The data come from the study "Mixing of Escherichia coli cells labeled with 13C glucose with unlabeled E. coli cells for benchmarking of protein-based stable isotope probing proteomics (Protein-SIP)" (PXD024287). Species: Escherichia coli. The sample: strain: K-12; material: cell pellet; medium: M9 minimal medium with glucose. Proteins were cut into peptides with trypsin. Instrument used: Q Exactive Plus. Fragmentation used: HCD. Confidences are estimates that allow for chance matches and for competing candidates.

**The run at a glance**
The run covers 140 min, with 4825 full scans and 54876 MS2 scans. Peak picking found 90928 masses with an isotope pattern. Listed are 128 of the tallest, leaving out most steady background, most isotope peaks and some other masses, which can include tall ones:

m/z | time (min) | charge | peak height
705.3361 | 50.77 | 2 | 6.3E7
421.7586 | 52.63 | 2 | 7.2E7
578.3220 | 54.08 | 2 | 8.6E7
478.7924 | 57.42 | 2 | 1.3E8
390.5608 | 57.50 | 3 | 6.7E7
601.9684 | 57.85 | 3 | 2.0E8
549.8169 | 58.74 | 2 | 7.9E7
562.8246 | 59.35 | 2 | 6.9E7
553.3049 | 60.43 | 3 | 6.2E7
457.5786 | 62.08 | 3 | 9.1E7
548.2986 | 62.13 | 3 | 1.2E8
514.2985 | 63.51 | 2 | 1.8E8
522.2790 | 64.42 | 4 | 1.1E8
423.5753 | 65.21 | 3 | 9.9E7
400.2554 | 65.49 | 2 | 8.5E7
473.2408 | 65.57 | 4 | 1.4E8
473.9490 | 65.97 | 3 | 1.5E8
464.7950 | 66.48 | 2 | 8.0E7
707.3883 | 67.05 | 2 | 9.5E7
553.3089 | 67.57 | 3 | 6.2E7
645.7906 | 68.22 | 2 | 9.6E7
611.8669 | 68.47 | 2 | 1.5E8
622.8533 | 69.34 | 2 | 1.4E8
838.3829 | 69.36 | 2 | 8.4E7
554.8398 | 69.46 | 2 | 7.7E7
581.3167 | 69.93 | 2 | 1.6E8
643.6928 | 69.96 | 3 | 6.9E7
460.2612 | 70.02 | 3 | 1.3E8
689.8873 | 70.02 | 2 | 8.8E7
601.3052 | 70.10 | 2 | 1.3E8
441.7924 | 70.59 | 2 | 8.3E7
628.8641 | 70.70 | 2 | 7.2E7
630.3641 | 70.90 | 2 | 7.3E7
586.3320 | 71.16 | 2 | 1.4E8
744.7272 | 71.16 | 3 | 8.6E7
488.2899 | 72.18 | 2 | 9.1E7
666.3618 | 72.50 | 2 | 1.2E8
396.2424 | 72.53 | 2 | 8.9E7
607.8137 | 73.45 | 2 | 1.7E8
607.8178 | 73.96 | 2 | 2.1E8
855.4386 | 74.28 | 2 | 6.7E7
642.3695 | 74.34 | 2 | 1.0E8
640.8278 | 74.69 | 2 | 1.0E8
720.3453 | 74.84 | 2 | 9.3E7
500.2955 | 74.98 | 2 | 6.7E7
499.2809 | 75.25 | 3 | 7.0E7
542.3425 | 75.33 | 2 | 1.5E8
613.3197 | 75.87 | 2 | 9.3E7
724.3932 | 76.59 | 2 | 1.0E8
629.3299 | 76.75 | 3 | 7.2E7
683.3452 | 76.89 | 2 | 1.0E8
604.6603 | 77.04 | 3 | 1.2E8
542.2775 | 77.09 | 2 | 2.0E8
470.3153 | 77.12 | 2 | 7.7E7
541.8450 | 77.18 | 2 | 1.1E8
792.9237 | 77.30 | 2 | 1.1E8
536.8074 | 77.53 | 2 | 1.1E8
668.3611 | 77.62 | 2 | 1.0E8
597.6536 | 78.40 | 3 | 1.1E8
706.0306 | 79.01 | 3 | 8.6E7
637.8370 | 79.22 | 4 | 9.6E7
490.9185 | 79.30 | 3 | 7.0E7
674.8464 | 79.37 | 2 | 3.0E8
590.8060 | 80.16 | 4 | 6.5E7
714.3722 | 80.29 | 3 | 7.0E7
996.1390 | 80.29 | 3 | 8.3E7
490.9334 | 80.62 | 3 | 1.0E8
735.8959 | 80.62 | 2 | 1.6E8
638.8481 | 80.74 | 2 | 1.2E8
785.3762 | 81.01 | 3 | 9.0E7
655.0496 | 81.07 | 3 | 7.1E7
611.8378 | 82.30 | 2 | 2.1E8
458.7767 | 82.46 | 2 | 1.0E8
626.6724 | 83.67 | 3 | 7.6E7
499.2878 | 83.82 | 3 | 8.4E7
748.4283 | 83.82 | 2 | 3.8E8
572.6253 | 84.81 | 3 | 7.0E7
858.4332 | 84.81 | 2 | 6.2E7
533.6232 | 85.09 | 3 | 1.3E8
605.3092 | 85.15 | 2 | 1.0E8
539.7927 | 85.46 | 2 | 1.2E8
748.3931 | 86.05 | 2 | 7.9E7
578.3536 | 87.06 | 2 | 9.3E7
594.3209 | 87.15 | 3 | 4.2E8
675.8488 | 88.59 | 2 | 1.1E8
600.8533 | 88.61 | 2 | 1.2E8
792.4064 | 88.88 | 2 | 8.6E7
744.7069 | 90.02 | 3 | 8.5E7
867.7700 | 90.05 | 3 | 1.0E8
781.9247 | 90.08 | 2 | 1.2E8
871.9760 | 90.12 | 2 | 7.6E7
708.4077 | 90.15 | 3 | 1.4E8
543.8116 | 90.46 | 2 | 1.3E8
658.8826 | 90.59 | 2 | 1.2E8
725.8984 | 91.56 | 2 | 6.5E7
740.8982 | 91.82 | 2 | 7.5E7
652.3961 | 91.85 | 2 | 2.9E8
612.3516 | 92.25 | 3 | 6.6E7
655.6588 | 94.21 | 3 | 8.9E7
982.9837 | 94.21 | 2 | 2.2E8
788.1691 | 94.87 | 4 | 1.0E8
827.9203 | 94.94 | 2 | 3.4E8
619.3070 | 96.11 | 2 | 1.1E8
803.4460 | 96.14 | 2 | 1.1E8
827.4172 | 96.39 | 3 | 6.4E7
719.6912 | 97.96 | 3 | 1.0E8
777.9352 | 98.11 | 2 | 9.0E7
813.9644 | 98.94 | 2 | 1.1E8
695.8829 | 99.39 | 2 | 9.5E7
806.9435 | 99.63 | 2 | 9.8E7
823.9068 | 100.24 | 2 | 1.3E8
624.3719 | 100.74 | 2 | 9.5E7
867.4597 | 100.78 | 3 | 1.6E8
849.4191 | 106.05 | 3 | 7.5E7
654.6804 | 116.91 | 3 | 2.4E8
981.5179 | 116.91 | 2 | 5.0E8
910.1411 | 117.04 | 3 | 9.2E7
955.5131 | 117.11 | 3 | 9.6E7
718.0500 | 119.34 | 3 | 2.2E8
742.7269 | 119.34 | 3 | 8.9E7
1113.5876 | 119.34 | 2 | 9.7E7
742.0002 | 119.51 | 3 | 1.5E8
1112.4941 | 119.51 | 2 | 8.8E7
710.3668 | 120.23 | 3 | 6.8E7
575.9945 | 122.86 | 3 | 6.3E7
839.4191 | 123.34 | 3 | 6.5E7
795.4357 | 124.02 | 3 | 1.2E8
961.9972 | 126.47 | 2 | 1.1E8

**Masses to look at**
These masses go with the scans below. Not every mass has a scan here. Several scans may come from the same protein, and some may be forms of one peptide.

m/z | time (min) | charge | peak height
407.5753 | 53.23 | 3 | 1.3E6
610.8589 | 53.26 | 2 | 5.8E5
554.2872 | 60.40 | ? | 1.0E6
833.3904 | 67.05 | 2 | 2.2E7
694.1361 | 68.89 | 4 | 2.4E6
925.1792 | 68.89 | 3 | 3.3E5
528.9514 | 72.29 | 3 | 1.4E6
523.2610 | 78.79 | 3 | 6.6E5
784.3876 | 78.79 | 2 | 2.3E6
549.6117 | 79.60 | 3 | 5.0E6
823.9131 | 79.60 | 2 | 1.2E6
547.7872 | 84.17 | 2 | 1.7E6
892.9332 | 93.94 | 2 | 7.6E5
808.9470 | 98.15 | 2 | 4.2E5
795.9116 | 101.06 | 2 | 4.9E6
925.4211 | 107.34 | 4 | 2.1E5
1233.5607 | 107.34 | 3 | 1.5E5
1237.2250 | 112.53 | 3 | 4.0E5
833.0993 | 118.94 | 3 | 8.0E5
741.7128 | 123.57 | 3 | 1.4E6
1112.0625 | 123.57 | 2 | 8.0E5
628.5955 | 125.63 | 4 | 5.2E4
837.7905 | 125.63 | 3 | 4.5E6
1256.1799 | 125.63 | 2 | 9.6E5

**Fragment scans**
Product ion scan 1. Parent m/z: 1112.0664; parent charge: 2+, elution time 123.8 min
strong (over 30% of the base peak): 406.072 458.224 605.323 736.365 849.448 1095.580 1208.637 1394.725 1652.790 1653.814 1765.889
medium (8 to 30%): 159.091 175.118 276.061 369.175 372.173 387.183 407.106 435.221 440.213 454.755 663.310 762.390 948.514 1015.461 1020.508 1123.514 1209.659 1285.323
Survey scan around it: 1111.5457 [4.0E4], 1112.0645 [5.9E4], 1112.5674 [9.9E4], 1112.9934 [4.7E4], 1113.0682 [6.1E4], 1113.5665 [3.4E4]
Peaks accounted for: 369.175 -> b4-H2O, 372.173 -> int. IEE, 387.183 -> b4, 435.221 -> y5, 440.213 -> b5-H2O, 458.224 -> b5, 605.323 -> y7, 736.365 -> y8, 762.390 -> y15++, 849.448 -> y9, 948.514 -> y10, 1015.461 -> b10, 1095.580 -> y11, 1394.725 -> y14, 1652.790 -> y16, 1765.889 -> y17
Peptide: DASLAIEEGEIFVIMGLSGSGK - 0.99
Protein: Glycine betaine/proline betaine transport system ATP-binding protein ProV (proV, P14175)

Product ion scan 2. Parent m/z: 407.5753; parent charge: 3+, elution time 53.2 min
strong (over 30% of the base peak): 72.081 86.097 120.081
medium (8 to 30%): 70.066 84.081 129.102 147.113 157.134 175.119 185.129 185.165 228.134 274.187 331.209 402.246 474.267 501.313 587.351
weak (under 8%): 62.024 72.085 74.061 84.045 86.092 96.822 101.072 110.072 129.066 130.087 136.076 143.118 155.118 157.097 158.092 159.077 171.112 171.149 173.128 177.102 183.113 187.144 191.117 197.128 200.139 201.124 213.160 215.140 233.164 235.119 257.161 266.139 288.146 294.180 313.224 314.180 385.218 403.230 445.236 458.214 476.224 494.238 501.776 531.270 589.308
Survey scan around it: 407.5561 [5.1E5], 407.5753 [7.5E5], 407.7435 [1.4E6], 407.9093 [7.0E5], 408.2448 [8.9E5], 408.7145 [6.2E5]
Peaks accounted for: 70.066 -> Imm-P, 72.081 -> Imm-V, 74.061 -> Imm-T, 86.097 -> Imm-L/I, 101.072 -> int. AG-CO, 110.072 -> Imm-H, 129.066 -> int. AG, 129.102 -> int. GV-CO, 143.118 -> int. VA-CO, 157.097 -> int. GV, 158.092 -> y1-NH3, 159.077 -> int. AS, 171.112 -> int. VA, 175.119 -> y1, 185.165 -> int. LV-CO, 187.144 -> int. TL-CO, 197.128 -> int. TL-H2O, 213.160 -> int. LV, 215.140 -> int. TL, 228.134 -> int. VAG, 235.119 -> b2, 257.161 -> y2-NH3, 274.187 -> y2, 288.146 -> b3-H2O, 314.180 -> y3-NH3, 331.209 -> y3, 385.218 -> y4-NH3, 402.246 -> y4, 474.267 -> b10++, 476.224 -> b5-H2O, 494.238 -> b5, 501.313 -> y5, 589.308 -> b6-H2O
Peptide: HPASTLLVAGVR - 0.99
Protein: Quinolinate synthase (nadA, Q8X963)

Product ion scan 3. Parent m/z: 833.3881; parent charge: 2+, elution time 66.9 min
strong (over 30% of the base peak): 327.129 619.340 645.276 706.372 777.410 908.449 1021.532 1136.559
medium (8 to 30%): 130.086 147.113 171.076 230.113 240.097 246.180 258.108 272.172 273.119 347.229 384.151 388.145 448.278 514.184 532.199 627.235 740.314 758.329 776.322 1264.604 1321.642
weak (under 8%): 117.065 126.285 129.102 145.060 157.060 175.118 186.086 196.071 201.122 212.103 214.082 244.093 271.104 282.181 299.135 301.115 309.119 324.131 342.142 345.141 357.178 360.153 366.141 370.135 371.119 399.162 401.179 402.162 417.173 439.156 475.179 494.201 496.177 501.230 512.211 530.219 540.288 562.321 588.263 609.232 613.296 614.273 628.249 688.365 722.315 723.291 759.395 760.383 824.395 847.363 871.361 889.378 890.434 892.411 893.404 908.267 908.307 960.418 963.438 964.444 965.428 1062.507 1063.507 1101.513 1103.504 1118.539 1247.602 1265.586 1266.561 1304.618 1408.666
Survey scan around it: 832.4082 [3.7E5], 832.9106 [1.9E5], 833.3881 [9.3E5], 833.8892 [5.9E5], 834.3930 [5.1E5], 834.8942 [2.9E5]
Peaks accounted for: none made
Peptide: unknown

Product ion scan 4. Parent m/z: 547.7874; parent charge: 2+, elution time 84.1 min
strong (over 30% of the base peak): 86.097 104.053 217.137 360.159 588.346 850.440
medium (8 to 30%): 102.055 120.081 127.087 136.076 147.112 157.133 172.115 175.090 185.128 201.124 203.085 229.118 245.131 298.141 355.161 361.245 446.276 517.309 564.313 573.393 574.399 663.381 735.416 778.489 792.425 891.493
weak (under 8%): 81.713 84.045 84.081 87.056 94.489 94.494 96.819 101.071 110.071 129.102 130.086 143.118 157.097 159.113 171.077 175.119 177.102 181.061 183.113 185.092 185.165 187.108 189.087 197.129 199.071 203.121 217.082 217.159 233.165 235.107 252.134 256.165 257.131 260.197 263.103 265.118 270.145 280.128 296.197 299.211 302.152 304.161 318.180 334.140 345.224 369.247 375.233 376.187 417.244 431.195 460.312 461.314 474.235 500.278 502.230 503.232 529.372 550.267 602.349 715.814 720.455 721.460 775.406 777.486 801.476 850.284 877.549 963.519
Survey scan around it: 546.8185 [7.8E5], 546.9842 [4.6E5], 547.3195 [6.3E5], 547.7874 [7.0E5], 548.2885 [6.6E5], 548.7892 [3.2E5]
Peaks accounted for: 86.097 -> Imm-L/I, 104.053 -> Imm-M, 120.081 -> Imm-F, 201.124 -> int. LD-CO, 217.137 -> a2, 229.118 -> int. LD, 235.107 -> int. DF-CO, 245.131 -> b2, 263.103 -> int. DF, 334.140 -> int. DFA, 345.224 -> y3, 360.159 -> b3, 376.187 -> int. LDF, 446.276 -> y4, 500.278 -> y5-NH3, 517.309 -> y5, 588.346 -> y6, 735.416 -> y7, 850.440 -> y8, 963.519 -> y9
Peptide: MLDFAATLRG - 0.99
Protein: Quinolinate synthase (nadA, Q8X963)

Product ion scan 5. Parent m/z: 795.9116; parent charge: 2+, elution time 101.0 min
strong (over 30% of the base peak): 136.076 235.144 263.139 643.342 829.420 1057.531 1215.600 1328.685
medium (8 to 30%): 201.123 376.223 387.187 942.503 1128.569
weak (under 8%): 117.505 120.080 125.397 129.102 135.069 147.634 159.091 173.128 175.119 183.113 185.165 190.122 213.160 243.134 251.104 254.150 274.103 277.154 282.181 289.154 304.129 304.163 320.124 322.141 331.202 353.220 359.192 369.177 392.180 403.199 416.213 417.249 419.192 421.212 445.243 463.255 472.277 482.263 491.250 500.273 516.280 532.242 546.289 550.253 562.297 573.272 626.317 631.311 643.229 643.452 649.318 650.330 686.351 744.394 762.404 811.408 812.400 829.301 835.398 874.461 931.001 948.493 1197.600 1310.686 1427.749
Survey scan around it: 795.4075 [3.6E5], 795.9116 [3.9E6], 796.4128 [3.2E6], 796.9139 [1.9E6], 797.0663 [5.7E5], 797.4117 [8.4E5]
Peaks accounted for: 136.076 -> Imm-Y, 159.091 -> Imm-W, 173.128 -> int. LS-CO, 175.119 -> y1, 183.113 -> int. LS-H2O, 185.165 -> int. VL-CO, 201.123 -> int. LS, 213.160 -> int. VL, 235.144 -> a2, 243.134 -> int. EL, 263.139 -> b2, 274.103 -> int. SAD, 304.163 -> y2, 376.223 -> b3, 387.187 -> int. LSAD, 417.249 -> y3, 445.243 -> b4-H2O, 463.255 -> b4, 516.280 -> b5-H2O, 546.289 -> y4, 626.317 -> y5-NH3, 631.311 -> b6-H2O, 643.342 -> y5, 649.318 -> b6, 744.394 -> b7-H2O, 762.404 -> b7, 811.408 -> y6-H2O, 812.400 -> y6-NH3, 829.420 -> y6, 942.503 -> y7, 1057.531 -> y8, 1128.569 -> y9, 1197.600 -> y10-H2O, 1215.600 -> y10, 1310.686 -> y11-H2O, 1328.685 -> y11, 1427.749 -> y12
Peptide: YVLSADIWPELER - 0.99
Protein: UTP--glucose-1-phosphate uridylyltransferase (galF, P0AAB7)

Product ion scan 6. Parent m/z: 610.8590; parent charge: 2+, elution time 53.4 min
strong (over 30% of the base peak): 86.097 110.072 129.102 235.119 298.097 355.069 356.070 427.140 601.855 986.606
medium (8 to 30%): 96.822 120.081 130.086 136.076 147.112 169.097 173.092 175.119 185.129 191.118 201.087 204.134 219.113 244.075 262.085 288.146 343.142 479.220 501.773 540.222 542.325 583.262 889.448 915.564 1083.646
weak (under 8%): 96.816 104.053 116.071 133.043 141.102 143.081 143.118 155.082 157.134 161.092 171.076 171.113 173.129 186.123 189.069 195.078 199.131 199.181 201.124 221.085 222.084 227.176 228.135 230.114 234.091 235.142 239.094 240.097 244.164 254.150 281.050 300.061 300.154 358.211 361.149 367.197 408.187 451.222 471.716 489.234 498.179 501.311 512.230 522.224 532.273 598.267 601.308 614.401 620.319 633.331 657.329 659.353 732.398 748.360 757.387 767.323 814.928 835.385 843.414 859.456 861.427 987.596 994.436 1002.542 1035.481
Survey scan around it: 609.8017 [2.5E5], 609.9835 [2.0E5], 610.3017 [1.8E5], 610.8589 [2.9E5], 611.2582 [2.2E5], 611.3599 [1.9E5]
The same neutral mass as scan 2, in a different charge state and at about the same time. Recurring here: that scan's b2, y1 and y5.
Peaks accounted for: 86.097 -> Imm-L/I, 110.072 -> Imm-H, 175.119 -> y1, 228.135 -> int. VAG, 235.119 -> b2, 288.146 -> b3-H2O, 501.311 -> y5, 542.325 -> y11++, 601.855 -> precursor-H2O++, 614.401 -> y6, 915.564 -> y9, 986.606 -> y10, 1083.646 -> y11
Peptide: HPASTLLVAGVR - 0.99
Protein: Quinolinate synthase (nadA, Q8X963)

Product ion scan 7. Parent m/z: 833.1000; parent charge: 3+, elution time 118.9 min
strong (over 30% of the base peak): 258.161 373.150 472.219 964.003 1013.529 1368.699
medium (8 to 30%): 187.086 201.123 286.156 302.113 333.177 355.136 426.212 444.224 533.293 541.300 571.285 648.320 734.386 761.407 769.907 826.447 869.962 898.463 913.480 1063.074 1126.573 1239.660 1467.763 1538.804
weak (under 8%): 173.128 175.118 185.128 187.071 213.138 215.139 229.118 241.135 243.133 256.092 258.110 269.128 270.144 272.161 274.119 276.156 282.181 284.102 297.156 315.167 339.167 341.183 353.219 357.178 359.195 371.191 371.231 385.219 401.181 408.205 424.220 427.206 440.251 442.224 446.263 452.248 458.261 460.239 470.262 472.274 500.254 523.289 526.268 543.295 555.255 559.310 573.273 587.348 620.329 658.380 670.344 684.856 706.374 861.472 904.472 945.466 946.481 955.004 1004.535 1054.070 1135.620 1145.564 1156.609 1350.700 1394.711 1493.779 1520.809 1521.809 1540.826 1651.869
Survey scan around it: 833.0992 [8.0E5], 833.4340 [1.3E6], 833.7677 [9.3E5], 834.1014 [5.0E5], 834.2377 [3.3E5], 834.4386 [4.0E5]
Peaks accounted for: 173.128 -> int. VT-CO, 185.128 -> int. IA, 187.071 -> b2, 201.123 -> int. VT, 215.139 -> int. EL-CO, 229.118 -> int. VE, 243.133 -> int. EL, 258.161 -> int. WV-CO, 272.161 -> int. SIA, 274.119 -> int. DW-CO, 276.156 -> y2, 286.156 -> int. WV, 302.113 -> int. DW, 315.167 -> y3-H2O, 333.177 -> y3, 355.136 -> b3-H2O, 359.195 -> int. SSIA, 371.231 -> int. SIAV, 373.150 -> b3, 401.181 -> int. DWV, 444.224 -> a4, 446.263 -> y4, 472.219 -> b4, 533.293 -> y5, 543.295 -> a5, 571.285 -> b5, 620.329 -> y11++, 648.320 -> y6, 684.856 -> y12++, 734.386 -> y13++, 761.407 -> y7, 769.907 -> y14++, 826.447 -> y15++, 869.962 -> y16++, 898.463 -> y8, 904.472 -> y17-H2O++, 913.480 -> y17++, 955.004 -> y18-H2O++, 964.003 -> y18++, 1004.535 -> y19-H2O++, 1013.529 -> y19++, 1054.070 -> y20-H2O++, 1063.074 -> y20++, 1126.573 -> y10, 1239.660 -> y11, 1350.700 -> y12-H2O, 1368.699 -> y12, 1467.763 -> y13, 1538.804 -> y14
Peptide: ADWVVTSSIAVELIDHLDSLGEK - 0.99
Protein: Quinolinate synthase (nadA, Q8X963)

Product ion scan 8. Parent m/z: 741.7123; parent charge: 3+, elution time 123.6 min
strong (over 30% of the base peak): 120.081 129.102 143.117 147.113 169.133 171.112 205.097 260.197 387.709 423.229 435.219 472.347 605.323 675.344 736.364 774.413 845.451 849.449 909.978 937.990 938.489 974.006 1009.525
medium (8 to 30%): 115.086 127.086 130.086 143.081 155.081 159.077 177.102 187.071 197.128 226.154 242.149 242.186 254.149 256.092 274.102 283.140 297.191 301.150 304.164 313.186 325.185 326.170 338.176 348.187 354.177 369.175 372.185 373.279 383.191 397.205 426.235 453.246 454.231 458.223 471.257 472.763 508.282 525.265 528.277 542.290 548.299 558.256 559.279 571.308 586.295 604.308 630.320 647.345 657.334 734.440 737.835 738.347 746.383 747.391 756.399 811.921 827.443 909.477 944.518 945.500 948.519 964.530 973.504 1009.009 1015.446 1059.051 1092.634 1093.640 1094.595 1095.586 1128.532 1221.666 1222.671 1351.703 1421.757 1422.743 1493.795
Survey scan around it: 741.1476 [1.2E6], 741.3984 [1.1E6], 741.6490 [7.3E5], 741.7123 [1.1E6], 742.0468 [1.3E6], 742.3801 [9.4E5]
The same neutral mass as scan 1, in a different charge state and at about the same time. The peaks in common include scan 1's b5, y5, y7, y8, y9, y10 and y11.
Peaks accounted for: 120.081 -> Imm-F, 129.102 -> y1-H2O, 130.086 -> y1-NH3, 147.113 -> y1, 159.077 -> a2, 187.071 -> b2, 256.092 -> b3-H2O, 274.102 -> b3, 348.187 -> y4, 369.175 -> b4-H2O, 435.219 -> y5, 458.223 -> b5, 548.299 -> y6, 571.308 -> b6, 605.323 -> y7, 736.364 -> y8, 849.449 -> y9, 948.519 -> y10, 1095.586 -> y11, 1128.532 -> b11
Peptide: DASLAIEEGEIFVIMGLSGSGK - 0.99
Protein: Glycine betaine/proline betaine transport system ATP-binding protein ProV (proV, P14175)
Looks chimeric with: FGVSAAAAVAVAAGPVEAAEEKTEFDVILK [z=4] - 205.097 -> b2, 260.197 -> y2, 304.164 -> b3, 373.279 -> y3, 472.347 -> y4, 604.308 -> b7, 675.344 -> b8, 734.440 -> y6, 774.413 -> b9, 845.451 -> b10, 944.518 -> b11, 964.530 -> y8, 1092.634 -> y9, 1221.666 -> y10, 1421.757 -> y12

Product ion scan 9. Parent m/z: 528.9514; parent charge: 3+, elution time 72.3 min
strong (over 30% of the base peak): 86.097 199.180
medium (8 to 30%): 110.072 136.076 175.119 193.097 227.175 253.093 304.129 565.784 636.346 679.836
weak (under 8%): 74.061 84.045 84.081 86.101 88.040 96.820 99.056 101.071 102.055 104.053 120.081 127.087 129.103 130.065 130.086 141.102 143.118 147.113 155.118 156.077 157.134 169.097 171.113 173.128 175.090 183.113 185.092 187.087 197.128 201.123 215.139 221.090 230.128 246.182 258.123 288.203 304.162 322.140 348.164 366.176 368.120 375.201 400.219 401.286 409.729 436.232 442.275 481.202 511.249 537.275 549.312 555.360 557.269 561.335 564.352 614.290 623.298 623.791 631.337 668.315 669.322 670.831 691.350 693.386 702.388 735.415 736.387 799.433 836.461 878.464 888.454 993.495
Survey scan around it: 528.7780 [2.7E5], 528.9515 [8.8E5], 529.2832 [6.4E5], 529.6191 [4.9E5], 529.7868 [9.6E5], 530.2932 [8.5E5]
Peaks accounted for: 84.045 -> Imm-E-H2O, 86.097 -> Imm-L/I, 88.040 -> Imm-D, 101.071 -> Imm-Q, 102.055 -> Imm-E, 110.072 -> Imm-H, 136.076 -> Imm-Y, 175.119 -> y1, 199.180 -> a2, 227.175 -> b2, 253.093 -> int. DH, 288.203 -> y2, 366.176 -> int. IDH, 368.120 -> int. DHD, 401.286 -> y3, 481.202 -> int. IDHD, 511.249 -> b9++, 557.269 -> y9-NH3++, 564.352 -> y4, 565.784 -> y9++, 614.290 -> y10-H2O++, 623.298 -> y10++, 670.831 -> y11-H2O++, 679.836 -> y11++, 693.386 -> y5, 736.387 -> y12++, 878.464 -> y7, 993.495 -> y8
Peptide: LIIDHDGQEYLLR - 0.99
Protein: Uncharacterized protein YdiE (ydiE, P0ACY0)

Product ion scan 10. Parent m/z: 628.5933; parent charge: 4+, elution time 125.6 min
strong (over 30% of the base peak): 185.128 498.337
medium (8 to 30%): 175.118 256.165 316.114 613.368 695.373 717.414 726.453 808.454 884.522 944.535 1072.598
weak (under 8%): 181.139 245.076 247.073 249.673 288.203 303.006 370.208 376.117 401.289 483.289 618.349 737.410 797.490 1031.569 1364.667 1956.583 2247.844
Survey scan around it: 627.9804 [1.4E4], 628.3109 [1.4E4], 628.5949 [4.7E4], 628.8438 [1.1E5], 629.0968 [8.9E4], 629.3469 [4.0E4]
Peaks accounted for: 175.118 -> y1, 185.128 -> b2, 245.076 -> int. DE, 247.073 -> int. MD, 249.673 -> y4++, 256.165 -> b3, 288.203 -> y2, 316.114 -> int. DEA, 376.117 -> int. MDE, 401.289 -> y3, 483.289 -> b5, 498.337 -> y4, 613.368 -> y5, 695.373 -> b7, 726.453 -> y6, 797.490 -> y7, 808.454 -> b8, 884.522 -> y8, 1031.569 -> y9
Peptide: ALAINPDILLMDEAFSALDPLIR - 0.99
Protein: Glycine betaine/proline betaine transport system ATP-binding protein ProV (proV, P14175)

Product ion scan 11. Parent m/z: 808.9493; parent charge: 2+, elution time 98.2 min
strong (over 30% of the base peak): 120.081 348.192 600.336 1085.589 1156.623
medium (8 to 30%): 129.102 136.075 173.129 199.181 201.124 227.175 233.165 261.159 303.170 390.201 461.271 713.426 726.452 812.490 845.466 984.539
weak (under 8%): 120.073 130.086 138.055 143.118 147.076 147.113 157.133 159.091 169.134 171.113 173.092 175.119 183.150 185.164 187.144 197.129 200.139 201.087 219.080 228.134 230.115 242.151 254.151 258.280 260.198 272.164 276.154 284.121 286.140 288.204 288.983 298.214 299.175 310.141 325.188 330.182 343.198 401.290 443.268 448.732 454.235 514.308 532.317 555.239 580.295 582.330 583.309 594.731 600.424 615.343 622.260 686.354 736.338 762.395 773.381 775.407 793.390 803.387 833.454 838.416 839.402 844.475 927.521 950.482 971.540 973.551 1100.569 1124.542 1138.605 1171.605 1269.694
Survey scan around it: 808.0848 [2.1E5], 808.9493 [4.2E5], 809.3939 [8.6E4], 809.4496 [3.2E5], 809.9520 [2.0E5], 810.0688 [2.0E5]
Peaks accounted for: 120.081 -> Imm-F, 129.102 -> y1-H2O, 130.086 -> y1-NH3, 147.113 -> y1, 173.092 -> int. AT, 173.129 -> a2, 200.139 -> int. LN-CO, 201.124 -> b2, 228.134 -> int. LN, 230.115 -> int. ATG, 233.165 -> int. LF-CO, 261.159 -> int. LF, 276.154 -> y2, 325.188 -> int. PLN, 330.182 -> b3-H2O, 343.198 -> int. LATG, 348.192 -> b3, 390.201 -> y3, 443.268 -> b4-H2O, 461.271 -> b4, 514.308 -> b5-H2O, 532.317 -> b5, 582.330 -> y5-H2O, 583.309 -> y5-NH3, 600.336 -> y5, 615.343 -> b6-H2O, 713.426 -> y6, 812.490 -> y7, 927.521 -> y8, 984.539 -> y9, 1085.589 -> y10, 1138.605 -> y11-H2O, 1156.623 -> y11, 1269.694 -> y12
Peptide: SLFLATGDVLPLNEK - 0.99
Protein: Uncharacterized protein YahJ (yahJ, P77554)

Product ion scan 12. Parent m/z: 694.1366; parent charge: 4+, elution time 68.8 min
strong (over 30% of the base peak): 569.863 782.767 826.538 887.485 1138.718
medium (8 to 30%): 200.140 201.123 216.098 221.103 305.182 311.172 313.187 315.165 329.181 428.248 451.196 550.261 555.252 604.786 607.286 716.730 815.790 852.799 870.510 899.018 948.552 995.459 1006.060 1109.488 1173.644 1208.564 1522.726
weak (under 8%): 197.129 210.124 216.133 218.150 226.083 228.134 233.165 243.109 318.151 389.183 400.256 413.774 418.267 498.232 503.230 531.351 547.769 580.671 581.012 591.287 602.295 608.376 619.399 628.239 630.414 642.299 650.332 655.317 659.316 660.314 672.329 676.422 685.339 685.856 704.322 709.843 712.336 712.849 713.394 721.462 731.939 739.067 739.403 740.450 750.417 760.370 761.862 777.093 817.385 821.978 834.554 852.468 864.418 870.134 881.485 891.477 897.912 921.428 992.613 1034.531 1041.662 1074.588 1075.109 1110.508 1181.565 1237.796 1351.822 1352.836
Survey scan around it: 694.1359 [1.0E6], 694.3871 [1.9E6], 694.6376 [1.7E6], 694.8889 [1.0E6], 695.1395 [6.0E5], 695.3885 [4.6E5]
Peaks accounted for: 197.129 -> int. VP, 200.140 -> y2-H2O, 201.123 -> b2, 216.098 -> int. SQ, 216.133 -> int. SK, 218.150 -> y2, 228.134 -> int. QV, 243.109 -> int. QN, 305.182 -> y3, 311.172 -> b3-H2O, 313.187 -> int. PSK, 315.165 -> int. SQV, 329.181 -> b3, 389.183 -> int. PYQ, 400.256 -> y4-H2O, 413.774 -> y8++, 418.267 -> y4, 428.248 -> b4, 451.196 -> int. PTHD, 531.351 -> y5, 550.261 -> int. PTHDV, 569.863 -> y11++, 580.671 -> y16+++, 602.295 -> int. PYQNV, 607.286 -> int. PTHDVG, 608.376 -> int. PSKPVV, 619.399 -> y12++, 630.414 -> y6, 676.422 -> y13++, 716.730 -> y20+++, 731.939 -> y14-NH3++, 740.450 -> y14++, 750.417 -> y21+++, 760.370 -> b14-NH3++, 782.767 -> y22+++, 815.790 -> y23+++, 821.978 -> y15++, 826.538 -> y8, 852.799 -> b24+++, 870.510 -> y16++, 887.485 -> y25+++, 899.018 -> y17++, 948.552 -> y18++, 1006.060 -> y19++, 1034.531 -> b10, 1041.662 -> y10, 1074.588 -> y20++, 1138.718 -> y11, 1173.644 -> y22++, 1237.796 -> y12, 1351.822 -> y13
Peptide: ISQVPTHDVGPYQNVPSKPVVILSAK - 0.99
Protein: Peptidyl-prolyl cis-trans isomerase A (ppiA, P0AFL5)

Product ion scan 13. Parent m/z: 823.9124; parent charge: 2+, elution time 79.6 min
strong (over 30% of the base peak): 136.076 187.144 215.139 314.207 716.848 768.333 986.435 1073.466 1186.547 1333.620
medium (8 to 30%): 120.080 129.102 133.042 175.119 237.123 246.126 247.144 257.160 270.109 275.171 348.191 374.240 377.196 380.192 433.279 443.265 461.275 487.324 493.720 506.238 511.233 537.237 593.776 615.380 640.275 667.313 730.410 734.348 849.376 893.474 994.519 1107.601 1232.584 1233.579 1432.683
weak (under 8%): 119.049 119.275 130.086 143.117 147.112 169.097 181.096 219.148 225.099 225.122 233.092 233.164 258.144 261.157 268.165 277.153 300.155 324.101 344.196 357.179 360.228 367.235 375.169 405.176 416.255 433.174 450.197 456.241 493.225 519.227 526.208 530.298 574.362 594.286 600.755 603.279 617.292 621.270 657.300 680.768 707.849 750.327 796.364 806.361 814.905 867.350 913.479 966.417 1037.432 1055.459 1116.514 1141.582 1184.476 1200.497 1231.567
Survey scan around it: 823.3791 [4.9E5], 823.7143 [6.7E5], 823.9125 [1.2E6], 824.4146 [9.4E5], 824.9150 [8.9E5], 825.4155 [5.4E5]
Peaks accounted for: 120.080 -> Imm-F, 175.119 -> y1, 187.144 -> a2, 215.139 -> b2, 219.148 -> int. VF-CO, 225.099 -> int. SH, 233.164 -> int. FI-CO, 247.144 -> int. VF, 261.157 -> int. FI, 314.207 -> b3, 348.191 -> int. FIS, 360.228 -> int. IVF, 377.196 -> y3, 433.279 -> a4, 443.265 -> b4-H2O, 461.275 -> b4, 493.720 -> y8++, 506.238 -> y4, 537.237 -> y9++, 574.362 -> b5, 593.776 -> y10++, 621.270 -> y5, 667.313 -> y11++, 716.848 -> y12++, 734.348 -> y6, 814.905 -> precursor-H2O++, 849.376 -> y7, 913.479 -> b8, 986.435 -> y8, 1055.459 -> y9-H2O, 1073.466 -> y9, 1141.582 -> b10, 1186.547 -> y10, 1333.620 -> y11, 1432.683 -> y12
Peptide: TIVFISHDLDEAMR - 0.99
Protein: Glycine betaine/proline betaine transport system ATP-binding protein ProV (proV, P14175)

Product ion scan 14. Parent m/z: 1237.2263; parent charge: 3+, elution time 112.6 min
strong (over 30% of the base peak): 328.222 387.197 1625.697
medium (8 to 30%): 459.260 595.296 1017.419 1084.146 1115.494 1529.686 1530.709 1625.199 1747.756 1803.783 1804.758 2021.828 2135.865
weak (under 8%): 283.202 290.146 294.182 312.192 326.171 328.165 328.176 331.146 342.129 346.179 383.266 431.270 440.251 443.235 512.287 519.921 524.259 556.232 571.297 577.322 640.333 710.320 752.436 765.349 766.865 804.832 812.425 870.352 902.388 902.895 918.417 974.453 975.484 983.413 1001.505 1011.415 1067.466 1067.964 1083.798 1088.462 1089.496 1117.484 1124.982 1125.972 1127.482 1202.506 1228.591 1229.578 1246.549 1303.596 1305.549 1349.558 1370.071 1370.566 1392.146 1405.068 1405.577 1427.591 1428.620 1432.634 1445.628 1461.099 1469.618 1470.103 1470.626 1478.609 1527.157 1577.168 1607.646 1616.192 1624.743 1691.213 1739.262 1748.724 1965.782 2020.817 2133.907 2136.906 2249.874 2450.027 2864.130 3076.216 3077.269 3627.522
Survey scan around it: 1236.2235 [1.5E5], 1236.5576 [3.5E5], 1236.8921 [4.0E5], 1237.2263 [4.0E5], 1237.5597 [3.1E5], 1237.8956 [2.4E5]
Peaks accounted for: 290.146 -> y2, 294.182 -> int. PTL-H2O, 312.192 -> int. PTL, 326.171 -> int. PVE, 328.222 -> b3, 331.146 -> int. LGC(cam), 387.197 -> y3, 431.270 -> a4, 443.235 -> int. LMPT, 459.260 -> b4, 524.259 -> y4, 595.296 -> y5, 710.320 -> y6, 752.436 -> b7-H2O, 870.352 -> y7, 902.388 -> y15++, 902.895 -> y15++ isotope, 1017.419 -> y8, 1067.466 -> y18++, 1067.964 -> y18++ isotope, 1088.462 -> y9, 1124.982 -> y19++, 1127.482 -> y29+++, 1202.506 -> y10, 1349.558 -> y11, 1405.068 -> y24++, 1405.577 -> y24++ isotope, 1461.099 -> y25-NH3++, 1469.618 -> y25++, 1478.609 -> y12, 1607.646 -> y13, 1616.192 -> y28-H2O++, 1625.199 -> y28++, 1625.697 -> y28++ isotope, 1803.783 -> y15, 2020.817 -> y17, 2021.828 -> y17 isotope, 2133.907 -> y18
Peptide: TILMPTLQ(deam)AEC(cam)SLDLGC(cam)PVEEFNAFC(cam)DAHPDR isolated at M+2 - 0.85; TILMPTLQAEC(cam)SLDLGC(cam)PVEEFNAFC(cam)DAHPDR isolated at M+3 - 0.05
Protein: Quinolinate synthase (nadA, Q8X963)

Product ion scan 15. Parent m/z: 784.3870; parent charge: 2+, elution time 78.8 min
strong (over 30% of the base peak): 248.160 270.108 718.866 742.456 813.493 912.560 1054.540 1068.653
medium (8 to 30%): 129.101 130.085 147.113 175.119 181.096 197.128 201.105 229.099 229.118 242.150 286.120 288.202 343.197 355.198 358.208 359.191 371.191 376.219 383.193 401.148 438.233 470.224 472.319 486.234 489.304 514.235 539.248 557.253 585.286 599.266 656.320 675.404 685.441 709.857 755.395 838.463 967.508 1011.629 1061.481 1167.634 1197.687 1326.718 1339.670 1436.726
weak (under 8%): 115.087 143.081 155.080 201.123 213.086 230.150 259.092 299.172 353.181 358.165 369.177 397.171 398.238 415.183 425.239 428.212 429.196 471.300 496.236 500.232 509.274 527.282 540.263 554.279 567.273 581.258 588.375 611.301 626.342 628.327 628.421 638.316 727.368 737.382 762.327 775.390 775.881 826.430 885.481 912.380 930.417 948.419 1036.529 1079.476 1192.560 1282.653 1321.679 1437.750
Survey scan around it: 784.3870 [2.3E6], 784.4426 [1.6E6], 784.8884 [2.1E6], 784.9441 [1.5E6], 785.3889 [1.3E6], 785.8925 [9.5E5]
Peaks accounted for: 129.101 -> y1-H2O, 130.085 -> y1-NH3, 147.113 -> y1, 201.105 -> a2, 229.099 -> b2, 230.150 -> y2-H2O, 248.160 -> y2, 270.108 -> int. PGD, 286.120 -> b3, 343.197 -> int. IQT, 358.208 -> y3-H2O, 359.191 -> y3-NH3, 376.219 -> y3, 383.193 -> int. PGDL, 401.148 -> b4, 470.224 -> int. PGDLS, 489.304 -> y4, 514.235 -> b5, 588.375 -> y5, 599.266 -> int. PGDLSE, 675.404 -> y6, 709.857 -> y13-H2O++, 718.866 -> y13++, 775.390 -> precursor-H2O++, 775.881 -> precursor-NH3++, 838.463 -> y7, 967.508 -> y8, 1036.529 -> y9-H2O, 1054.540 -> y9, 1079.476 -> b10, 1167.634 -> y10, 1192.560 -> b11, 1282.653 -> y11, 1321.679 -> y12-H2O, 1339.670 -> y12, 1436.726 -> y13
Peptide: MPGDLSEYSVIQTK - 0.99
Protein: UTP--glucose-1-phosphate uridylyltransferase (galF, P0AAB7)

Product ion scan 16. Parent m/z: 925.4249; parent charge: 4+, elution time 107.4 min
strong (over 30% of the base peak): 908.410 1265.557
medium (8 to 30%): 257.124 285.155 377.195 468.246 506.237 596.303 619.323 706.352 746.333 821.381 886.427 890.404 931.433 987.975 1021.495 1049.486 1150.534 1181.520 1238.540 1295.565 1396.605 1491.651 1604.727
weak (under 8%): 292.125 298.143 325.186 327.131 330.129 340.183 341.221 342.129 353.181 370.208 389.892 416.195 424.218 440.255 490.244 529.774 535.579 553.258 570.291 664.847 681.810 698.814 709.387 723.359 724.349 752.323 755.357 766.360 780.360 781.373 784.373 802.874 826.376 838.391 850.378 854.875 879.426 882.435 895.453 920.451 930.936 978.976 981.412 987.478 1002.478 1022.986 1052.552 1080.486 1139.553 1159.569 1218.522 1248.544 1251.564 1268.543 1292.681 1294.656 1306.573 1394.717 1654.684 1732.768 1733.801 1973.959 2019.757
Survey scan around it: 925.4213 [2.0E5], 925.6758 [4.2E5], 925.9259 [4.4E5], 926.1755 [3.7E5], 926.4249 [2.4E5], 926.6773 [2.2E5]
Peaks accounted for: 257.124 -> int. QQ, 285.155 -> b3, 327.131 -> int. YY, 330.129 -> int. AEE, 340.183 -> int. PEI, 342.129 -> int. DPE, 353.181 -> b7-H2O++, 370.208 -> int. IQQ, 377.195 -> y3, 416.195 -> b4, 468.246 -> int. PEIQ, 506.237 -> y4, 596.303 -> int. PEIQQ, 619.323 -> y5, 681.810 -> b12++, 698.814 -> y13++, 706.352 -> y6, 709.387 -> int. PEIQQL, 723.359 -> b7, 746.333 -> b13++, 802.874 -> b14++, 821.381 -> y7, 886.427 -> b8, 890.404 -> y8-H2O, 908.410 -> y8, 930.936 -> b16++, 931.433 -> b16++ isotope, 978.976 -> b17-NH3++, 987.478 -> b17++, 987.975 -> b17++ isotope, 1021.495 -> y9, 1022.986 -> b18++, 1049.486 -> b9, 1150.534 -> b10, 1181.520 -> y10, 1238.540 -> y11, 1248.544 -> b11-NH3, 1265.557 -> b11, 1295.565 -> y12, 1396.605 -> y13, 1491.651 -> b13, 1604.727 -> b14, 1654.684 -> y15, 1732.768 -> b15, 1973.959 -> b17
Peptide: NAVMVAHYYTDPEIQQLAEETGGC(cam)ISDSLEMAR - 0.99
Protein: Quinolinate synthase (nadA, Q8X963)

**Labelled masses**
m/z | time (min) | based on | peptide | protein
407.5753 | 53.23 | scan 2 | HPASTLLVAGVR | nadA
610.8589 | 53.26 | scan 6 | HPASTLLVAGVR | nadA
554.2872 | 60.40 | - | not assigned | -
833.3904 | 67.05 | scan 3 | not assigned | -
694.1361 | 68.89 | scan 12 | ISQVPTHDVGPYQNVPSKPVVILSAK | ppiA
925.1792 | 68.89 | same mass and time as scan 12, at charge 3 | ISQVPTHDVGPYQNVPSKPVVILSAK | ppiA
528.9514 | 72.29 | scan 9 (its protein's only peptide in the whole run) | LIIDHDGQEYLLR | ydiE (rests on one peptide)
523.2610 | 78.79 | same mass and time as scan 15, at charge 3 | MPGDLSEYSVIQTK | galF
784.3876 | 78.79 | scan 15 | MPGDLSEYSVIQTK | galF
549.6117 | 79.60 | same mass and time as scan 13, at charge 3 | TIVFISHDLDEAMR | proV
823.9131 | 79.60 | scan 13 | TIVFISHDLDEAMR | proV
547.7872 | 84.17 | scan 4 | MLDFAATLRG | nadA
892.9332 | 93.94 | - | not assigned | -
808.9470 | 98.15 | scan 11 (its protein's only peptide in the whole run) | SLFLATGDVLPLNEK | yahJ (rests on one peptide)
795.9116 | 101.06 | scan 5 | YVLSADIWPELER | galF
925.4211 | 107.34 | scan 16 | NAVMVAHYYTDPEIQQLAEETGGC(cam)ISDSLEMAR | nadA
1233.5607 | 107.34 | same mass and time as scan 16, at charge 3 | NAVMVAHYYTDPEIQQLAEETGGC(cam)ISDSLEMAR | nadA
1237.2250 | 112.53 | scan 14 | TILMPTLQ(deam)AEC(cam)SLDLGC(cam)PVEEFNAFC(cam)DAHPDR isolated at M+2 | nadA
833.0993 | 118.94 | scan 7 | ADWVVTSSIAVELIDHLDSLGEK | nadA
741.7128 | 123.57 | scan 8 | DASLAIEEGEIFVIMGLSGSGK | proV
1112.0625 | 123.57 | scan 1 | DASLAIEEGEIFVIMGLSGSGK | proV
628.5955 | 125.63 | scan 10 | ALAINPDILLMDEAFSALDPLIR | proV
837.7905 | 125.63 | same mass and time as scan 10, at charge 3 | ALAINPDILLMDEAFSALDPLIR | proV
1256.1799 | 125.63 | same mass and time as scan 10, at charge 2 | ALAINPDILLMDEAFSALDPLIR | proV

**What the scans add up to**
- Scans 1, 8, 10 and 13: 3 peptides of Glycine betaine/proline betaine transport system ATP-binding protein ProV (proV, P14175). These scans cover residues 46-67, 178-200 and 217-230 of its 400 residues.
- Scans 2, 4, 6, 7, 14 and 16: 5 peptides of Quinolinate synthase (nadA, Q8X963). These scans cover residues 41-73, 78-89, 103-134, 150-172 and 338-347 of its 347 residues.
- Scans 5 and 15: 2 peptides of UTP--glucose-1-phosphate uridylyltransferase (galF, P0AAB7). These scans cover residues 167-180 and 215-227 of its 297 residues.